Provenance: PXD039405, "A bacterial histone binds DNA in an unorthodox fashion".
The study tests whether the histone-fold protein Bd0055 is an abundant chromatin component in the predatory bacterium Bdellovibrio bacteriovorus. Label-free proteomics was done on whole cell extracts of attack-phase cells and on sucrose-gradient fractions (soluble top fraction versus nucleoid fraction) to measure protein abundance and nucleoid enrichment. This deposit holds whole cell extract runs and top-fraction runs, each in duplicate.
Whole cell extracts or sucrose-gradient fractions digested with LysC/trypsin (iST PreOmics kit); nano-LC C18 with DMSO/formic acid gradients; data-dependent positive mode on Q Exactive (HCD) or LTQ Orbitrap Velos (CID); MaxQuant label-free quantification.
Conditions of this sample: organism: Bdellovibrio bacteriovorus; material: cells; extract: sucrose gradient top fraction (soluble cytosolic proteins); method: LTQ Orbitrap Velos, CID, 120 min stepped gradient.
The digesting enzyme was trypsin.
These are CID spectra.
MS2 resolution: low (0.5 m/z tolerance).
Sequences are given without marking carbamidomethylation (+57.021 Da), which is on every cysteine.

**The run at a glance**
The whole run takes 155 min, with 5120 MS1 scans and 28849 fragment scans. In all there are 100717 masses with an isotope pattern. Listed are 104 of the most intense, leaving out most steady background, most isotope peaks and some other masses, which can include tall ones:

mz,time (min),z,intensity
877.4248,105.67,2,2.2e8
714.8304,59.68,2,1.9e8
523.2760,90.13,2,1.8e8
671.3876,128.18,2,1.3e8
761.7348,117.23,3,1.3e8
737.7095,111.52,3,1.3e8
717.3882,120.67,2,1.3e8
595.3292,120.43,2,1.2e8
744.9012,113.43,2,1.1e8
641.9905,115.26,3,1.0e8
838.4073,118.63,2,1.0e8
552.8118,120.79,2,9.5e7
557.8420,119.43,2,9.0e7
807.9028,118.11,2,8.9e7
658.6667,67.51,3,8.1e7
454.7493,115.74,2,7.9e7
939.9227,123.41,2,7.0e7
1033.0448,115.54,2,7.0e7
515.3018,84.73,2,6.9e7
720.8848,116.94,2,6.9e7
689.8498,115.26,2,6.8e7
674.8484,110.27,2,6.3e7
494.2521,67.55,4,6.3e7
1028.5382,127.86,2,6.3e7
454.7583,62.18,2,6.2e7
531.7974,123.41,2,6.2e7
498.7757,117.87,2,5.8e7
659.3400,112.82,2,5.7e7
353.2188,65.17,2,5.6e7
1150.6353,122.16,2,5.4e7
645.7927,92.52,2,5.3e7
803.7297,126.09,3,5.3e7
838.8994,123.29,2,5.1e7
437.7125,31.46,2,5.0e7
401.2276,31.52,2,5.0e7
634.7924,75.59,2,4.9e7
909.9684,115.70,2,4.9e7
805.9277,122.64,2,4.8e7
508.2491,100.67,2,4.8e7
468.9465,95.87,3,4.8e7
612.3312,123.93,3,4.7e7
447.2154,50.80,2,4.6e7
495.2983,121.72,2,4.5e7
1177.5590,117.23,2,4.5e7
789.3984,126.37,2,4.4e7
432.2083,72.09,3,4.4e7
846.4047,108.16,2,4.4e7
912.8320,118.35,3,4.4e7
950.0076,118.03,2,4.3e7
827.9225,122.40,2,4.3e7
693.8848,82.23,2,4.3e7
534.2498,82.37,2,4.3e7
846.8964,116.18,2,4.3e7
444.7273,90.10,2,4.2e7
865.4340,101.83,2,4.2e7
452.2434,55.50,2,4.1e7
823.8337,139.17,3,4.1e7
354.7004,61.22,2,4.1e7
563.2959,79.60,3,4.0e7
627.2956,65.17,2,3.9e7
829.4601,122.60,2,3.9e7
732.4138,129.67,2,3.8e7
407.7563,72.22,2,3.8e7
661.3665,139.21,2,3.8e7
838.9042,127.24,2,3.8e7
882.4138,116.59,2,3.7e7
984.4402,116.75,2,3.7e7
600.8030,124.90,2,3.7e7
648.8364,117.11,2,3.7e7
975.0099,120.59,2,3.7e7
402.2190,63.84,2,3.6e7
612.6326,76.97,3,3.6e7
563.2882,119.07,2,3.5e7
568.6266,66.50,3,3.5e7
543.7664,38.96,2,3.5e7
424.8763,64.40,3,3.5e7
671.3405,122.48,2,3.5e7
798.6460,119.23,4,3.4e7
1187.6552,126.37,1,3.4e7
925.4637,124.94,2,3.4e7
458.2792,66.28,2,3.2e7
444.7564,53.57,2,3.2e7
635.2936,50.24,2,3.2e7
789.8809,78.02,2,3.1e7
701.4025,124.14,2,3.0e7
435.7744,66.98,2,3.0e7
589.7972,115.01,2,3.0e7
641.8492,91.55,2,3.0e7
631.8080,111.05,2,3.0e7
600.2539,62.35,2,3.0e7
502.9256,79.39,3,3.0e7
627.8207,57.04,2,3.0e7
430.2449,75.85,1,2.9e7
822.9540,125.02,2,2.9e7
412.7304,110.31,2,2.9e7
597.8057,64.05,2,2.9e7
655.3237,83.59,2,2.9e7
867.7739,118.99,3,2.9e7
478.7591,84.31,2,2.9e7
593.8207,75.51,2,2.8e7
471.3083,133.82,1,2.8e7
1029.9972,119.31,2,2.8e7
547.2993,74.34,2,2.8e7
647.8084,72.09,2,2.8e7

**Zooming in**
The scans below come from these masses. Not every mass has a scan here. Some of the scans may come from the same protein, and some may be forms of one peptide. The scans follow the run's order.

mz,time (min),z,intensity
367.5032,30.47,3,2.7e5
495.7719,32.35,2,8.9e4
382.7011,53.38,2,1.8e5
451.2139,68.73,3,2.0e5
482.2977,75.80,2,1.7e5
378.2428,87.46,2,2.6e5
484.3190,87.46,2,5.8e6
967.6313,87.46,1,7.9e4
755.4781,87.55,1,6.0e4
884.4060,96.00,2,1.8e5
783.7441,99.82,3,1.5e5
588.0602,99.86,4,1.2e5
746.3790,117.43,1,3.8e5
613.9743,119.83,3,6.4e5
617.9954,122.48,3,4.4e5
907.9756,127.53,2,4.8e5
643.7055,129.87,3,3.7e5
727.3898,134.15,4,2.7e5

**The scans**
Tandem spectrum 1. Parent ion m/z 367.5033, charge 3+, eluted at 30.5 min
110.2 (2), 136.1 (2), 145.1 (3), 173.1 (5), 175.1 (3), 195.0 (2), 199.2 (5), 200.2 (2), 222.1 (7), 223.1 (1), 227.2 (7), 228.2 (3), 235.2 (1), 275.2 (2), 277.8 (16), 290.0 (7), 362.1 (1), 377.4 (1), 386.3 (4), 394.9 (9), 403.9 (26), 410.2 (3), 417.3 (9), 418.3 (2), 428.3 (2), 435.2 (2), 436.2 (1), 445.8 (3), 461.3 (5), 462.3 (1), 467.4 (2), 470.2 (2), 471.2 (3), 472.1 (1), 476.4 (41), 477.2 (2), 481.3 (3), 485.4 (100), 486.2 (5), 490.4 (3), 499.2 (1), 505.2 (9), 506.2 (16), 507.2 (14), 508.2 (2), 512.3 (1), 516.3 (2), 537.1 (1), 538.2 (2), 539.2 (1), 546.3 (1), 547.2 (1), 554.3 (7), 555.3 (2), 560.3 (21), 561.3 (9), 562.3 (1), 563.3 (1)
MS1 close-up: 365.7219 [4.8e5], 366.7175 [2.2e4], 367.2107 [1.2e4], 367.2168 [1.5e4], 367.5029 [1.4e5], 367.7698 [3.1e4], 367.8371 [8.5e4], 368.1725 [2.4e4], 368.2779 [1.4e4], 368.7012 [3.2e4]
Marked peaks: 175.1 (y1 +R), 417.3 (y3 +LE), 554.3 (y4 +H), 277.8 (y4++), 403.9 (y6++ +DH), 485.4 (y7++ +Y), 410.2 (b3 +MYD), 394.9 (y6-H2O++), 476.4 (y7-H2O++), 418.3 (y3 M+1), 555.3 (y4 M+1)
Shortlist:
#1 MYDHHLER (prob. 99%)

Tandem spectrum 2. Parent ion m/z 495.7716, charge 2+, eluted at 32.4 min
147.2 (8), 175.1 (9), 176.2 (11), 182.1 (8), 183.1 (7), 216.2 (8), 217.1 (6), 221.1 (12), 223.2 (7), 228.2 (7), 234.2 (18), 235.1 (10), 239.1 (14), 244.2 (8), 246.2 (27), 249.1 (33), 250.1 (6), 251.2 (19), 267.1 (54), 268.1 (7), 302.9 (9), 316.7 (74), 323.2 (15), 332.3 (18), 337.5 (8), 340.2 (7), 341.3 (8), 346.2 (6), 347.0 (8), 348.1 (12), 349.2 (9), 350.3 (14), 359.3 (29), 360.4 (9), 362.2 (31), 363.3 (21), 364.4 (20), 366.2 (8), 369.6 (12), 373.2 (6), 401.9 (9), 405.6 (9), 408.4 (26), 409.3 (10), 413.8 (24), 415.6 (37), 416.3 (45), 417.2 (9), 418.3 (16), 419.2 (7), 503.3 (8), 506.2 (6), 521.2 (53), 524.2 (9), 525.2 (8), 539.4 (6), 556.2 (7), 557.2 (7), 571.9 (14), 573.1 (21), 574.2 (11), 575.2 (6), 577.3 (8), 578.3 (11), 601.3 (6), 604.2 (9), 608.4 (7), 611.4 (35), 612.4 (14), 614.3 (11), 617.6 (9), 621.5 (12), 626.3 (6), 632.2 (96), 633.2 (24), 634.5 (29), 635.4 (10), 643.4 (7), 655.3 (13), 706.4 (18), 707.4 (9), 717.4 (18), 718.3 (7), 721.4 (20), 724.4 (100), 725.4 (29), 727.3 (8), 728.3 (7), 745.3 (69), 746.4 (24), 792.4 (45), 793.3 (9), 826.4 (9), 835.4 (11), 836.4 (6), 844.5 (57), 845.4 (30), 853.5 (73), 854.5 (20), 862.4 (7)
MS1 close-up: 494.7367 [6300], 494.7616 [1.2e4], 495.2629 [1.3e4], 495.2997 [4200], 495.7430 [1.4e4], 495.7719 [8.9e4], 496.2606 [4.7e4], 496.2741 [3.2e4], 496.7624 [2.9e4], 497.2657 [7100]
Marked peaks: 147.2 (y1 +K), 246.2 (y2 +V), 359.3 (y3 +I), 611.4 (y5 +DH), 724.4 (y6 +I), 853.5 (y7 +E), 267.1 (b2 +HE), 632.2 (b5 +IDH), 316.7 (b5++), 745.3 (b6 +I), 844.5 (b7 +V), 228.2 (y2-H2O), 341.3 (y3-H2O), 706.4 (y6-H2O), 835.4 (y7-H2O), 249.1 (b2-H2O), 362.2 (b3-H2O), 614.3 (b5-H2O), 727.3 (b6-H2O), 826.4 (b7-H2O), 239.1 (a2), 360.4 (y3 M+1), 612.4 (y5 M+1), 633.2 (b5 M+1), 707.4 (y6-H2O M+1), 725.4 (y6 M+1), 746.4 (b6 M+1), 845.4 (b7 M+1), 854.5 (y7 M+1)
Shortlist:
#1 HEIDHIVK (prob. 99%)

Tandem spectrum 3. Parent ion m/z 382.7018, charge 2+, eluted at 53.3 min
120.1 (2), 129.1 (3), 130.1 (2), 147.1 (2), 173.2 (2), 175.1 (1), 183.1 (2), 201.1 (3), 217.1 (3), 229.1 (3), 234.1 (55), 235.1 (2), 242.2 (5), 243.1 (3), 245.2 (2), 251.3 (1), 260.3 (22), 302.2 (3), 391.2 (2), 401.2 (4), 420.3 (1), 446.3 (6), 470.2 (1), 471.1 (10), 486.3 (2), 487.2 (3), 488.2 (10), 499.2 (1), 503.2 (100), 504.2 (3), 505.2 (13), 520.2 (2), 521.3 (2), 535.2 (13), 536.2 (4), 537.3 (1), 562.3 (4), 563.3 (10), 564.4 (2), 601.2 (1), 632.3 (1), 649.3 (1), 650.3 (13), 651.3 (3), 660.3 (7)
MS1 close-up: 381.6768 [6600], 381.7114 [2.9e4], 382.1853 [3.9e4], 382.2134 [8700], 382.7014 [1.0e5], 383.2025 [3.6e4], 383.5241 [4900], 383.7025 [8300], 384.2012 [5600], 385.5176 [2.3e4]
Marked peaks: 147.1 (y1 +K), 260.3 (y2 +L), 446.3 (y4 +AD), 503.2 (y5 +G), 650.3 (y6 +F), 505.2 (b5), 129.1 (y1-H2O), 242.2 (y2-H2O), 486.3 (y5-NH3), 302.2 (b3-NH3), 487.2 (b5-H2O), 488.2 (b5-NH3), 234.1 (a2), 120.1 (imm F), 504.2 (y5 M+1), 651.3 (y6 M+1)
Shortlist:
#1 NFGADLK (prob. 99%)

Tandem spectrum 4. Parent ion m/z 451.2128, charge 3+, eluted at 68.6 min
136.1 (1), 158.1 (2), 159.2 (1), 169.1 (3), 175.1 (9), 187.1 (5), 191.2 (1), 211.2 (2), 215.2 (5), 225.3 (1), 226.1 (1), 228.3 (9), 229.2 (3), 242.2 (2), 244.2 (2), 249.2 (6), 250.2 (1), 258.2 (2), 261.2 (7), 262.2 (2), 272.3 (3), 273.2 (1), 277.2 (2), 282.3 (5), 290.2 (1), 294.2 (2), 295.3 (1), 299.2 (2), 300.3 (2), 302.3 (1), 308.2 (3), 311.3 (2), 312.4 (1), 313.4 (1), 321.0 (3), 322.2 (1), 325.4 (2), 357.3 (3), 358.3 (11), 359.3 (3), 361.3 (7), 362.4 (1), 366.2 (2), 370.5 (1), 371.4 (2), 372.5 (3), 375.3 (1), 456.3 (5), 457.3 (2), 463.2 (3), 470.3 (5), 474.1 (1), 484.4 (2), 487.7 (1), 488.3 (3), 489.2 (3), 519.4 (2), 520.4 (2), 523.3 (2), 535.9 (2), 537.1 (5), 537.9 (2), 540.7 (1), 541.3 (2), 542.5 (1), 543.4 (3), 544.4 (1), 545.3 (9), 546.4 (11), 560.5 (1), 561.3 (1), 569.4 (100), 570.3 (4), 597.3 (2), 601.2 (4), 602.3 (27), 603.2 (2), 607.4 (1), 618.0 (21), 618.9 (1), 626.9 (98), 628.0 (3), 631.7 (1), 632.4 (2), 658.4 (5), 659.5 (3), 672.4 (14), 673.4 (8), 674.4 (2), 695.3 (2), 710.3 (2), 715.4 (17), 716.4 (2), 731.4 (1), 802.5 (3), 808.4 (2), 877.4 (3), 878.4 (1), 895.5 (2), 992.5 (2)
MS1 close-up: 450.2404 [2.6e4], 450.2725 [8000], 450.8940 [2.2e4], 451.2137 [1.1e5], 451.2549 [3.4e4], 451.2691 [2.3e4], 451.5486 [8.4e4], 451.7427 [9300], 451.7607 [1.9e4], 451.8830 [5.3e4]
Marked peaks: no ion series assigned
Shortlist: no peptide assigned

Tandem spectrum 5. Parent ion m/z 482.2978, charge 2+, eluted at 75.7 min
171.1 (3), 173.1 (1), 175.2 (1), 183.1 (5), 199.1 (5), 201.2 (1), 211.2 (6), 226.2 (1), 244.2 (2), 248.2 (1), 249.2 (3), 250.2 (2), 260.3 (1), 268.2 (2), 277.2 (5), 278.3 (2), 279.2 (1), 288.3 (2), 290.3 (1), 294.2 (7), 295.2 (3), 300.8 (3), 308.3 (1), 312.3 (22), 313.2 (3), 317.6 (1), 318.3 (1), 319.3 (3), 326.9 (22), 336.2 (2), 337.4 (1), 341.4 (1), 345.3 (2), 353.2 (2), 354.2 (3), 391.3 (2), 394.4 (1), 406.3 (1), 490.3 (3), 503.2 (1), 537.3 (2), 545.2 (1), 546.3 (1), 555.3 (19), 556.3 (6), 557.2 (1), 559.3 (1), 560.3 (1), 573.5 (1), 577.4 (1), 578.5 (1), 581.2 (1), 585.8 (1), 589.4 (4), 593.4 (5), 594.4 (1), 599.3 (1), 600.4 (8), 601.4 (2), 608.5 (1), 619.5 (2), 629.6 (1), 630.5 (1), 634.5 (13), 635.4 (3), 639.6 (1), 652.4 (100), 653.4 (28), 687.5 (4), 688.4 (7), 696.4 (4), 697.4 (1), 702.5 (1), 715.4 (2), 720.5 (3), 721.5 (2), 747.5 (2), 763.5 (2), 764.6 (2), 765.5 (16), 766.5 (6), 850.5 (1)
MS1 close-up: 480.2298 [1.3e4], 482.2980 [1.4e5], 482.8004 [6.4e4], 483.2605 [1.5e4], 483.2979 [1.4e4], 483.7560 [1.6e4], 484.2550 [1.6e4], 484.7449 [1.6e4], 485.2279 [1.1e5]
Marked peaks: 244.2 (y2 +PK), 555.3 (y5 +PLT), 652.4 (y6 +P), 326.9 (y6++), 765.5 (y7 +L), 199.1 (b2 +TP), 312.3 (b3 +L), 619.5 (b6 +PPL), 720.5 (b7 +T), 537.3 (y5-H2O), 634.5 (y6-H2O), 747.5 (y7-H2O), 294.2 (b3-H2O), 171.1 (a2), 556.3 (y5 M+1), 653.4 (y6 M+1), 721.5 (b7 M+1), 766.5 (y7 M+1)
Shortlist:
#1 TPLPPLTPK (prob. 99%)

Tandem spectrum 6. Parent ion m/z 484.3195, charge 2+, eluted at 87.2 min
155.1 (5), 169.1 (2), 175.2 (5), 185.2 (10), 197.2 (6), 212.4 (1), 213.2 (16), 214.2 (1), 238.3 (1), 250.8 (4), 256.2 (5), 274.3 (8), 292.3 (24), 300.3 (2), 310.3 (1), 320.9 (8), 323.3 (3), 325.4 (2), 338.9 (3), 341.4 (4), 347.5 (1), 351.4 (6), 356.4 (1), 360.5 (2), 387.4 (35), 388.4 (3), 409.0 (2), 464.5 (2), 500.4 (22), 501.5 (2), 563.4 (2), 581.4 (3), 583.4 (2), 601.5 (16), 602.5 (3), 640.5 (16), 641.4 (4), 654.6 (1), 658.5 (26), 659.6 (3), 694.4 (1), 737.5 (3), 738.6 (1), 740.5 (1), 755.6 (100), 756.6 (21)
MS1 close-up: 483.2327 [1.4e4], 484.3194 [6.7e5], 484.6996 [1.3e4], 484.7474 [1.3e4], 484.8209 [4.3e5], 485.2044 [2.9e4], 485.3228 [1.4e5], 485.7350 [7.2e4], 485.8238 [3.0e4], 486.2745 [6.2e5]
Marked peaks: 175.2 (y1 +R), 274.3 (y2 +V), 387.4 (y3 +I), 500.4 (y4 +I), 250.8 (y4++), 601.5 (y5 +T), 658.5 (y6 +G), 755.6 (y7 +P), 213.2 (b2 +VL), 581.4 (b6), 256.2 (y2-H2O), 640.5 (y6-H2O), 320.9 (y6-H2O++), 737.5 (y7-H2O), 563.4 (b6-H2O), 185.2 (a2), 292.3 (b3-H2O or y5-H2O++), 388.4 (y3 M+1), 501.5 (y4 M+1), 602.5 (y5 M+1), 659.6 (y6 M+1), 756.6 (y7 M+1)
Shortlist:
#1 VLPGTIIVR (prob. 99%)

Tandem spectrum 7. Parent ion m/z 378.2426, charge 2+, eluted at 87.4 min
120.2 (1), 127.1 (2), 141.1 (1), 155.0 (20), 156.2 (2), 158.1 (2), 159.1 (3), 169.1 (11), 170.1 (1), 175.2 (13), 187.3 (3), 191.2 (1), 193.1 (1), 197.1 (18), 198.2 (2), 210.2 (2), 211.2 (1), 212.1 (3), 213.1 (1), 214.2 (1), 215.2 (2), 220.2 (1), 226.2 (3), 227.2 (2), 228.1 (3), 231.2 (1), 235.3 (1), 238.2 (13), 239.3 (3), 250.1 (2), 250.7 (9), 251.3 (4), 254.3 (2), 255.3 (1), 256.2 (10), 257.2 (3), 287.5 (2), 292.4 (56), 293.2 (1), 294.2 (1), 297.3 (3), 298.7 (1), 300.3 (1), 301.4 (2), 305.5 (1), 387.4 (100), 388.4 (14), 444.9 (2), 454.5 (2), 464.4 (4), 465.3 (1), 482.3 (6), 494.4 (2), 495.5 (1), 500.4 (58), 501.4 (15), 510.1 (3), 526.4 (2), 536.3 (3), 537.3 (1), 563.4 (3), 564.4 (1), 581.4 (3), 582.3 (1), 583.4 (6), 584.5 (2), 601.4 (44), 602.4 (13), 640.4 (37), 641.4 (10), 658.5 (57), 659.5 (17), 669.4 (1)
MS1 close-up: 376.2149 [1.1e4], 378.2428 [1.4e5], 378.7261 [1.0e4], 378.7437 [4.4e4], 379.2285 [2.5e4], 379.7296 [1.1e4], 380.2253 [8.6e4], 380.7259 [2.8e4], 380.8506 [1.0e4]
Compared with scan 6, the neutral mass is about 212.15 Da lighter. The two peak together, so the shorter may have broken off the longer in the ion source. Shared peaks include that scan's y1, y3, y4, y4++, y5 and y6.
Marked peaks: 175.2 (y1 +R), 387.4 (y3 +IV), 500.4 (y4 +I), 250.7 (y4++), 601.4 (y5 +T), 658.5 (y6 +G), 155.0 (b2 +PG), 256.2 (b3 +T), 482.3 (b5 +II), 581.4 (b6 +V), 583.4 (y5-H2O), 292.4 (y5-H2O++), 238.2 (b3-H2O), 464.4 (b5-H2O), 563.4 (b6-H2O), 127.1 (a2), 228.1 (a3), 388.4 (y3 M+1), 465.3 (b5-H2O M+1), 501.4 (y4 M+1), 564.4 (b6-H2O M+1), 582.3 (b6 M+1), 584.5 (y5-H2O M+1), 602.4 (y5 M+1), 659.5 (y6 M+1)
Shortlist:
#1 PGTIIVR (prob. 99%)

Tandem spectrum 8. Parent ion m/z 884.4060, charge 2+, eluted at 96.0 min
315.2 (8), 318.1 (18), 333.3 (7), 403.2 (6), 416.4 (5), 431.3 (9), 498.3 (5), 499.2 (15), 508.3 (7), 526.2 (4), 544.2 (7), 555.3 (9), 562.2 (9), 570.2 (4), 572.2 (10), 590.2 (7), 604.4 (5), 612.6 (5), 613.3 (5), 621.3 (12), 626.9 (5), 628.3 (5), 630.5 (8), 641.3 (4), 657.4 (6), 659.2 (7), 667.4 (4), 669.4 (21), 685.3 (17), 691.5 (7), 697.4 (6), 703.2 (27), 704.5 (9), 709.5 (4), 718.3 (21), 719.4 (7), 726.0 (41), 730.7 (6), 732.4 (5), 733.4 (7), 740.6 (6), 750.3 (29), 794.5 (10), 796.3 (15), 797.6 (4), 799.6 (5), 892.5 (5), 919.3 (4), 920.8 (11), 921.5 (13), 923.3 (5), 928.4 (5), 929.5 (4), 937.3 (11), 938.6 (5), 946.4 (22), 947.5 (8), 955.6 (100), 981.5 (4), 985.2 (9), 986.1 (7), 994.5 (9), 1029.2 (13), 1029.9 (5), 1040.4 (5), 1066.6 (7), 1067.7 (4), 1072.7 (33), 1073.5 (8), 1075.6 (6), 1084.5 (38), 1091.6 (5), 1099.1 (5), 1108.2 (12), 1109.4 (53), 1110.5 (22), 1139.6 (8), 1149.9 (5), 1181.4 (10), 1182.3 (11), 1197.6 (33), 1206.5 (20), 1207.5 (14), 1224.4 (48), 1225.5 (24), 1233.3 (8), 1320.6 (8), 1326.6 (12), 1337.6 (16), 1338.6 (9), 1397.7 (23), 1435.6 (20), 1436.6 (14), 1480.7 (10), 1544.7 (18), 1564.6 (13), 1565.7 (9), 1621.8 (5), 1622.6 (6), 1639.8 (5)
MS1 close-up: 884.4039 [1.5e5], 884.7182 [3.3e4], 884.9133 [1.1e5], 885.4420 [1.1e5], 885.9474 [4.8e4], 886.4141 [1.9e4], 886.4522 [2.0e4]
Marked peaks: 562.2 (y5), 718.3 (y6 +R), 946.4 (y8 +DI), 1109.4 (y9 +Y), 555.3 (y9++), 1224.4 (y10 +D), 1337.6 (y11 +L), 669.4 (y11++), 726.0 (y12++ +L), 1565.7 (y13 +D), 318.1 (b3 +SDD), 659.2 (b6 +LLD), 937.3 (b8 +YD), 1206.5 (b10 +IR), 1435.6 (b12 +ND), 1564.6 (b13 +E), 1621.8 (b14 +G), 928.4 (y8-H2O), 526.2 (b5-H2O), 641.3 (b6-H2O), 919.3 (b8-H2O), 403.2 (a4), 719.4 (y6 M+1), 947.5 (y8 M+1), 1110.5 (y9 M+1), 1225.5 (y10 M+1), 1338.6 (y11 M+1), 1436.6 (b12 M+1)
Shortlist:
#1 SDDLLDYDIRNDEGK (prob. 99%)

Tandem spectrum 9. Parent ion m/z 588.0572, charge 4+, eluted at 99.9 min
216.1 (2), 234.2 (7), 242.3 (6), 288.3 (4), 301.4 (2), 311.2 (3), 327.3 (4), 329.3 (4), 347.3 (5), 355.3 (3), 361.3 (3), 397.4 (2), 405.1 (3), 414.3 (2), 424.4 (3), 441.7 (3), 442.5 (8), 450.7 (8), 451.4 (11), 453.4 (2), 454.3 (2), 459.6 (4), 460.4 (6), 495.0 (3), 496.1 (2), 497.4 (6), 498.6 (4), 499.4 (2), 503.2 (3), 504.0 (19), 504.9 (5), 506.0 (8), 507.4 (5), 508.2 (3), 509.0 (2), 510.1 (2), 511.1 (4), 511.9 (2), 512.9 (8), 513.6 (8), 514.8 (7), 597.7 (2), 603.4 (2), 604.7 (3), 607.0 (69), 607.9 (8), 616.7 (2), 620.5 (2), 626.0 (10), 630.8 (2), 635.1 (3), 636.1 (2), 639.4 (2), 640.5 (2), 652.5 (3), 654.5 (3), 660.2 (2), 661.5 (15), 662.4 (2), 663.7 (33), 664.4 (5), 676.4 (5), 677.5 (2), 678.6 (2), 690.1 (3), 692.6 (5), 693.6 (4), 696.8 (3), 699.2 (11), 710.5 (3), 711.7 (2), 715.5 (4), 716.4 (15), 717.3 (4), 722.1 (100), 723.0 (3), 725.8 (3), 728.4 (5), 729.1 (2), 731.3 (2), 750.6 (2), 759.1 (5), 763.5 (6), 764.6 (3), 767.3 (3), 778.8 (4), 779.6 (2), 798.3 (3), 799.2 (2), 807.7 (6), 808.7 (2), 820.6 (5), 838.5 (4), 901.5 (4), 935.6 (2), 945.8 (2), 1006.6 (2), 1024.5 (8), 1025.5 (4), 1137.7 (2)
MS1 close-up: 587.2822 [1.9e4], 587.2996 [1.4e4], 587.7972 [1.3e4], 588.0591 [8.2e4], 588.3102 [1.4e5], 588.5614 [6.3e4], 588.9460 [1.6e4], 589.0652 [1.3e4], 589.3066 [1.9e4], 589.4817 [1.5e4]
Marked peaks: 361.3 (y3 +VSR), 460.4 (y4 +V), 676.4 (y6 +TD), 763.5 (y7 +S), 607.0 (y12++), 663.7 (y13++ +I), 699.2 (y14++ +A), 722.1 (y21+++), 710.5 (b7), 1024.5 (b10 +DQA), 1137.7 (b11 +I), 626.0 (b12++ +I), 661.5 (b13++ +A), 504.0 (b10-H2O++), 716.4 (b15-H2O++), 677.5 (y6 M+1), 764.6 (y7 M+1), 1025.5 (b10 M+1)
Shortlist:
#1 SVSVHTVDQAIIAGAHSTDVVSR (prob. 99%)

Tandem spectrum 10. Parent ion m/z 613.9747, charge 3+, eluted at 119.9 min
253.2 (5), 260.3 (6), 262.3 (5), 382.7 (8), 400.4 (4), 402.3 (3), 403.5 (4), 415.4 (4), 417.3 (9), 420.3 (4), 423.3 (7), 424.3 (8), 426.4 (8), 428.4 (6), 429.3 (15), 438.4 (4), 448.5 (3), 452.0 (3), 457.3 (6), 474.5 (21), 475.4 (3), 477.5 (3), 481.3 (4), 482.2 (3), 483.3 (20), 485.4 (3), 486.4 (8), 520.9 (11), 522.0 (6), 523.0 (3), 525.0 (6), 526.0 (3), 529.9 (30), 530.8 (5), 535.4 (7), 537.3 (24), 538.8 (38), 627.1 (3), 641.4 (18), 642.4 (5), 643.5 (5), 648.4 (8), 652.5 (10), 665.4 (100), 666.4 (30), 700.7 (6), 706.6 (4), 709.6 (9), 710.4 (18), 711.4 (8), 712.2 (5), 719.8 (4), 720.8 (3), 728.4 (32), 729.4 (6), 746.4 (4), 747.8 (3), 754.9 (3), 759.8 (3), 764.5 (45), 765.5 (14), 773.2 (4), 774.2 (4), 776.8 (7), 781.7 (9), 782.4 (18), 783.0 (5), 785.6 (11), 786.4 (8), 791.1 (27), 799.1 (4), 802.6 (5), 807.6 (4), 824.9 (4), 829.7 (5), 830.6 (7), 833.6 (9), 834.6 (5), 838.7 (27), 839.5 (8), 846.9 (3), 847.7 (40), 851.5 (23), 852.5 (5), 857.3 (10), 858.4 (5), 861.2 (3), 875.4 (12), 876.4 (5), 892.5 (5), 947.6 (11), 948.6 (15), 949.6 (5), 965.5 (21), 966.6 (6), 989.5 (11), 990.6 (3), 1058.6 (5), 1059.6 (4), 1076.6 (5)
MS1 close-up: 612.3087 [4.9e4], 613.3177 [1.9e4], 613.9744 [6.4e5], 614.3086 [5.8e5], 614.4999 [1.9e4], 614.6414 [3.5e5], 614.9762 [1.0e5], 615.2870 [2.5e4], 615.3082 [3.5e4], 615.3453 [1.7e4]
Marked peaks: 260.3 (y2 +LK), 423.3 (y3 +Y), 537.3 (y4 +N), 665.4 (y5 +Q), 764.5 (y6 +V), 382.7 (y6++), 851.5 (y7 +S), 426.4 (y7++), 965.5 (y8 +N), 483.3 (y8++), 253.2 (b2 +DH), 641.4 (b6), 728.4 (b7 +S), 875.4 (b8 +F), 989.5 (b9 +N), 538.8 (b10++ +S), 652.5 (b12++ +VQ), 709.6 (b13++ +N), 791.1 (b14++ +Y), 847.7 (b15++ +L), 648.4 (y5-NH3), 833.6 (y7-H2O), 948.6 (y8-NH3), 785.6 (y14-H2O++), 710.4 (b7-H2O), 529.9 (b10-H2O++), 429.3 (b8-H2O++ or a4), 642.4 (b6 M+1), 666.4 (y5 M+1), 711.4 (b7-H2O M+1), 729.4 (b7 M+1), 765.5 (y6 M+1), 834.6 (y7-H2O M+1), 852.5 (y7 M+1), 876.4 (b8 M+1), 949.6 (y8-NH3 M+1), 966.6 (y8 M+1), 990.6 (b9 M+1)
Shortlist:
#1 DHFGLASFNSVQNYLK (prob. 99%)

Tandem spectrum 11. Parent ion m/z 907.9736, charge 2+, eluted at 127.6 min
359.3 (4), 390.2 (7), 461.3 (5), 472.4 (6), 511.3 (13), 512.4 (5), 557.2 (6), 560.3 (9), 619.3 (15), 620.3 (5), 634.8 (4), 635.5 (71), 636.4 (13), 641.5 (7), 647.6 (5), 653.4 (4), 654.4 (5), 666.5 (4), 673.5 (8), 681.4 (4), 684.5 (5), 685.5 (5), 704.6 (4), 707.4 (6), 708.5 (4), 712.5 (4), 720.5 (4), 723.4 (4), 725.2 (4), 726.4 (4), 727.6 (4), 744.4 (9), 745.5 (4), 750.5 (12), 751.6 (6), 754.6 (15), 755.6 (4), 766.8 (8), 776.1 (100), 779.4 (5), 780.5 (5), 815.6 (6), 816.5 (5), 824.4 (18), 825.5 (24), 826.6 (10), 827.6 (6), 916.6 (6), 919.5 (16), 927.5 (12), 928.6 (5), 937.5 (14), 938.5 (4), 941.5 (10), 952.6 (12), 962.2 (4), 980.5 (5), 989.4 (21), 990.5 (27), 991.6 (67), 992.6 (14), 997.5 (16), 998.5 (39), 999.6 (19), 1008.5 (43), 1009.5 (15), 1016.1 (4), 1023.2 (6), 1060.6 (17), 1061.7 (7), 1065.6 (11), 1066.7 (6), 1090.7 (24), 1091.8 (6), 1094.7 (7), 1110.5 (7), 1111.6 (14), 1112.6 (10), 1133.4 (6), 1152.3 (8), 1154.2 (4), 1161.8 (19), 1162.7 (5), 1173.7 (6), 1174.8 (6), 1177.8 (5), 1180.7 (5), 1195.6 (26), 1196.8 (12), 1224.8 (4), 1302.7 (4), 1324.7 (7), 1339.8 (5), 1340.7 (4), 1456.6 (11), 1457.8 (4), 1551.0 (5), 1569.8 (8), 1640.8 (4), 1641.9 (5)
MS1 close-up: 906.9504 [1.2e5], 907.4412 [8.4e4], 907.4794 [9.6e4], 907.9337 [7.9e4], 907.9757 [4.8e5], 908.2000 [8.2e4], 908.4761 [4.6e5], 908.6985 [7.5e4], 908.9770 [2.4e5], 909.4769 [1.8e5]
Marked peaks: 359.3 (y3 +LAR), 472.4 (y4 +L), 635.5 (y5 +Y), 750.5 (y6 +D), 991.6 (y9 +LAG), 1090.7 (y10 +V), 1161.8 (y11 +A), 1324.7 (y12 +Y), 1551.0 (y14 +PE), 776.1 (y14++), 654.4 (b5), 824.4 (b7 +AV), 937.5 (b8 +L), 1008.5 (b9 +A), 1065.6 (b10 +G), 1180.7 (b11 +D), 1569.8 (b14 +YLL), 1640.8 (b15 +A), 707.4 (b6-H2O), 919.5 (b8-H2O), 990.5 (b9-H2O), 980.5 (a9), 751.6 (y6 M+1), 938.5 (b8 M+1), 992.6 (y9 M+1), 1009.5 (b9 M+1), 1066.7 (b10 M+1), 1091.8 (y10 M+1), 1641.9 (b15 M+1)
Shortlist:
#1 YTPEYAVLAGDYLLAR (prob. 99%)

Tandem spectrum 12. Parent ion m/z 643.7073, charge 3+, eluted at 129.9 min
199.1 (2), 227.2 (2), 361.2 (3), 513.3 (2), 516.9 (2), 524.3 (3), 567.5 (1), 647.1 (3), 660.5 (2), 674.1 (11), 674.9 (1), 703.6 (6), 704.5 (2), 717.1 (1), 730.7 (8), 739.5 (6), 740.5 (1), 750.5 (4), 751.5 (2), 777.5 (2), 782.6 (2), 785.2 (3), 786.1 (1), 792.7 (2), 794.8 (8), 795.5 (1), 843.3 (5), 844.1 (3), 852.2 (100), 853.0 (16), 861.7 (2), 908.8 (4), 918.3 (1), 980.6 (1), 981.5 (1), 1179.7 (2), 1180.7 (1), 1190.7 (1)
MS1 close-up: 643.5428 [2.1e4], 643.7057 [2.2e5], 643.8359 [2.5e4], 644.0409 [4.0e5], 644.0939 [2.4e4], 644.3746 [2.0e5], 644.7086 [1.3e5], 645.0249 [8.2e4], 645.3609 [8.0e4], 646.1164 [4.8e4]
Marked peaks: 361.2 (y2 +WR), 524.3 (y3 +Y), 750.5 (y5 +IL), 980.6 (y7 +TE), 1190.7 (y9 +PL), 674.1 (y10++ +R), 730.7 (y11++ +L), 794.8 (y12++ +Q), 852.2 (y13++ +D), 908.8 (y14++ +I), 227.2 (b2 +LI), 739.5 (b6), 1179.7 (b10), 647.1 (b11++ +I), 703.6 (b12++ +L), 785.2 (b13++ +Y), 199.1 (a2), 740.5 (b6 M+1), 751.5 (y5 M+1), 1180.7 (b10 M+1)
Shortlist:
#1 LIDQLRPLTEILYWR (prob. 99%)

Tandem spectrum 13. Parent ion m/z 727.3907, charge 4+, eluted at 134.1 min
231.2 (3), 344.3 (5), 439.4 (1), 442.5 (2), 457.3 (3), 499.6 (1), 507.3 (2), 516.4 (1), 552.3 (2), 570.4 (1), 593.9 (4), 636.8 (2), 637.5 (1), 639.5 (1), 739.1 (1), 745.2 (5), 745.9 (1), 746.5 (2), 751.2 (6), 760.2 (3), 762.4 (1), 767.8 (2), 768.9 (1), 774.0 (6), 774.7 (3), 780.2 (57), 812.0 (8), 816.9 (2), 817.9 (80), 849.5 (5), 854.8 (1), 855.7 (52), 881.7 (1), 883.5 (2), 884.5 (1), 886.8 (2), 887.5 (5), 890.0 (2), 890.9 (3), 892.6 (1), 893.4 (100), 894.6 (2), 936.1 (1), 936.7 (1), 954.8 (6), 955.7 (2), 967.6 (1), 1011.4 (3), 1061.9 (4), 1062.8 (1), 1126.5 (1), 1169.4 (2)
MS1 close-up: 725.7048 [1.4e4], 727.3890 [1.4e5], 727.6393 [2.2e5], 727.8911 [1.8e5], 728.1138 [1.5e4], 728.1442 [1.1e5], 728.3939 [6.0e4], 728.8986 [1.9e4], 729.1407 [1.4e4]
Marked peaks: 883.5 (y7), 760.2 (y13++), 593.9 (y15+++ +FI), 954.8 (y16++ +E), 1011.4 (y17++ +I), 1061.9 (y18++ +T), 1169.4 (y20++ +SQ), 780.2 (y20+++), 231.2 (b2 +TE), 344.3 (b3 +L), 457.3 (b4 +L), 884.5 (y7 M+1)
Shortlist:
#1 TELLLSQTIEFIHNASLLHDDLIDR (prob. 99%)

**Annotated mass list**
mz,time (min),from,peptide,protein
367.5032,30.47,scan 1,MYDHHLER,ispB
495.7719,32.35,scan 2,HEIDHIVK,ispB
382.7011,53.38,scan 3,NFGADLK,Putative nitrite reductase (Q6ML20)
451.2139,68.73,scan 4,unknown,-
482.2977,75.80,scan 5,TPLPPLTPK,lexA
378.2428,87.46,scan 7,PGTIIVR,rpmA
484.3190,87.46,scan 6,VLPGTIIVR,rpmA
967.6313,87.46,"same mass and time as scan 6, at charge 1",VLPGTIIVR,rpmA
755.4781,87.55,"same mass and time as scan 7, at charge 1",PGTIIVR,rpmA
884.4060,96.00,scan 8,SDDLLDYDIRNDEGK,ispB
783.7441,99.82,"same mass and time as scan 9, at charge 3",SVSVHTVDQAIIAGAHSTDVVSR,Putative nitrite reductase (Q6ML20)
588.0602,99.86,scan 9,SVSVHTVDQAIIAGAHSTDVVSR,Putative nitrite reductase (Q6ML20)
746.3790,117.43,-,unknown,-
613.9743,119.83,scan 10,DHFGLASFNSVQNYLK,lexA
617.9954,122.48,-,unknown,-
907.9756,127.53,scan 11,YTPEYAVLAGDYLLAR,ispB
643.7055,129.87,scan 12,LIDQLRPLTEILYWR,ispB
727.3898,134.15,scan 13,TELLLSQTIEFIHNASLLHDDLIDR,ispB

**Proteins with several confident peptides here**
- Scans 1, 2, 8, 11, 12 and 13: 6 peptides of Octaprenyl diphosphate synthase (ispB, Q6MQB9). These scans cover residues 55-79, 93-108, 201-215, 240-247, 281-288 and 300-314 of its 318 residues.
- Scans 3 and 9: 2 peptides of Putative nitrite reductase (Bd2203, Q6ML20). These scans cover residues 49-55 and 95-117 of its 145 residues.
- Scans 5 and 10: 2 peptides of LexA repressor (lexA, Q6MHM9). These scans cover residues 5-13 and 39-54 of its 240 residues.
- Scans 6 and 7: 2 peptides of Large ribosomal subunit protein bL27 (rpmA, Q6MGS4). These scans cover residues 31-39 of its 86 residues.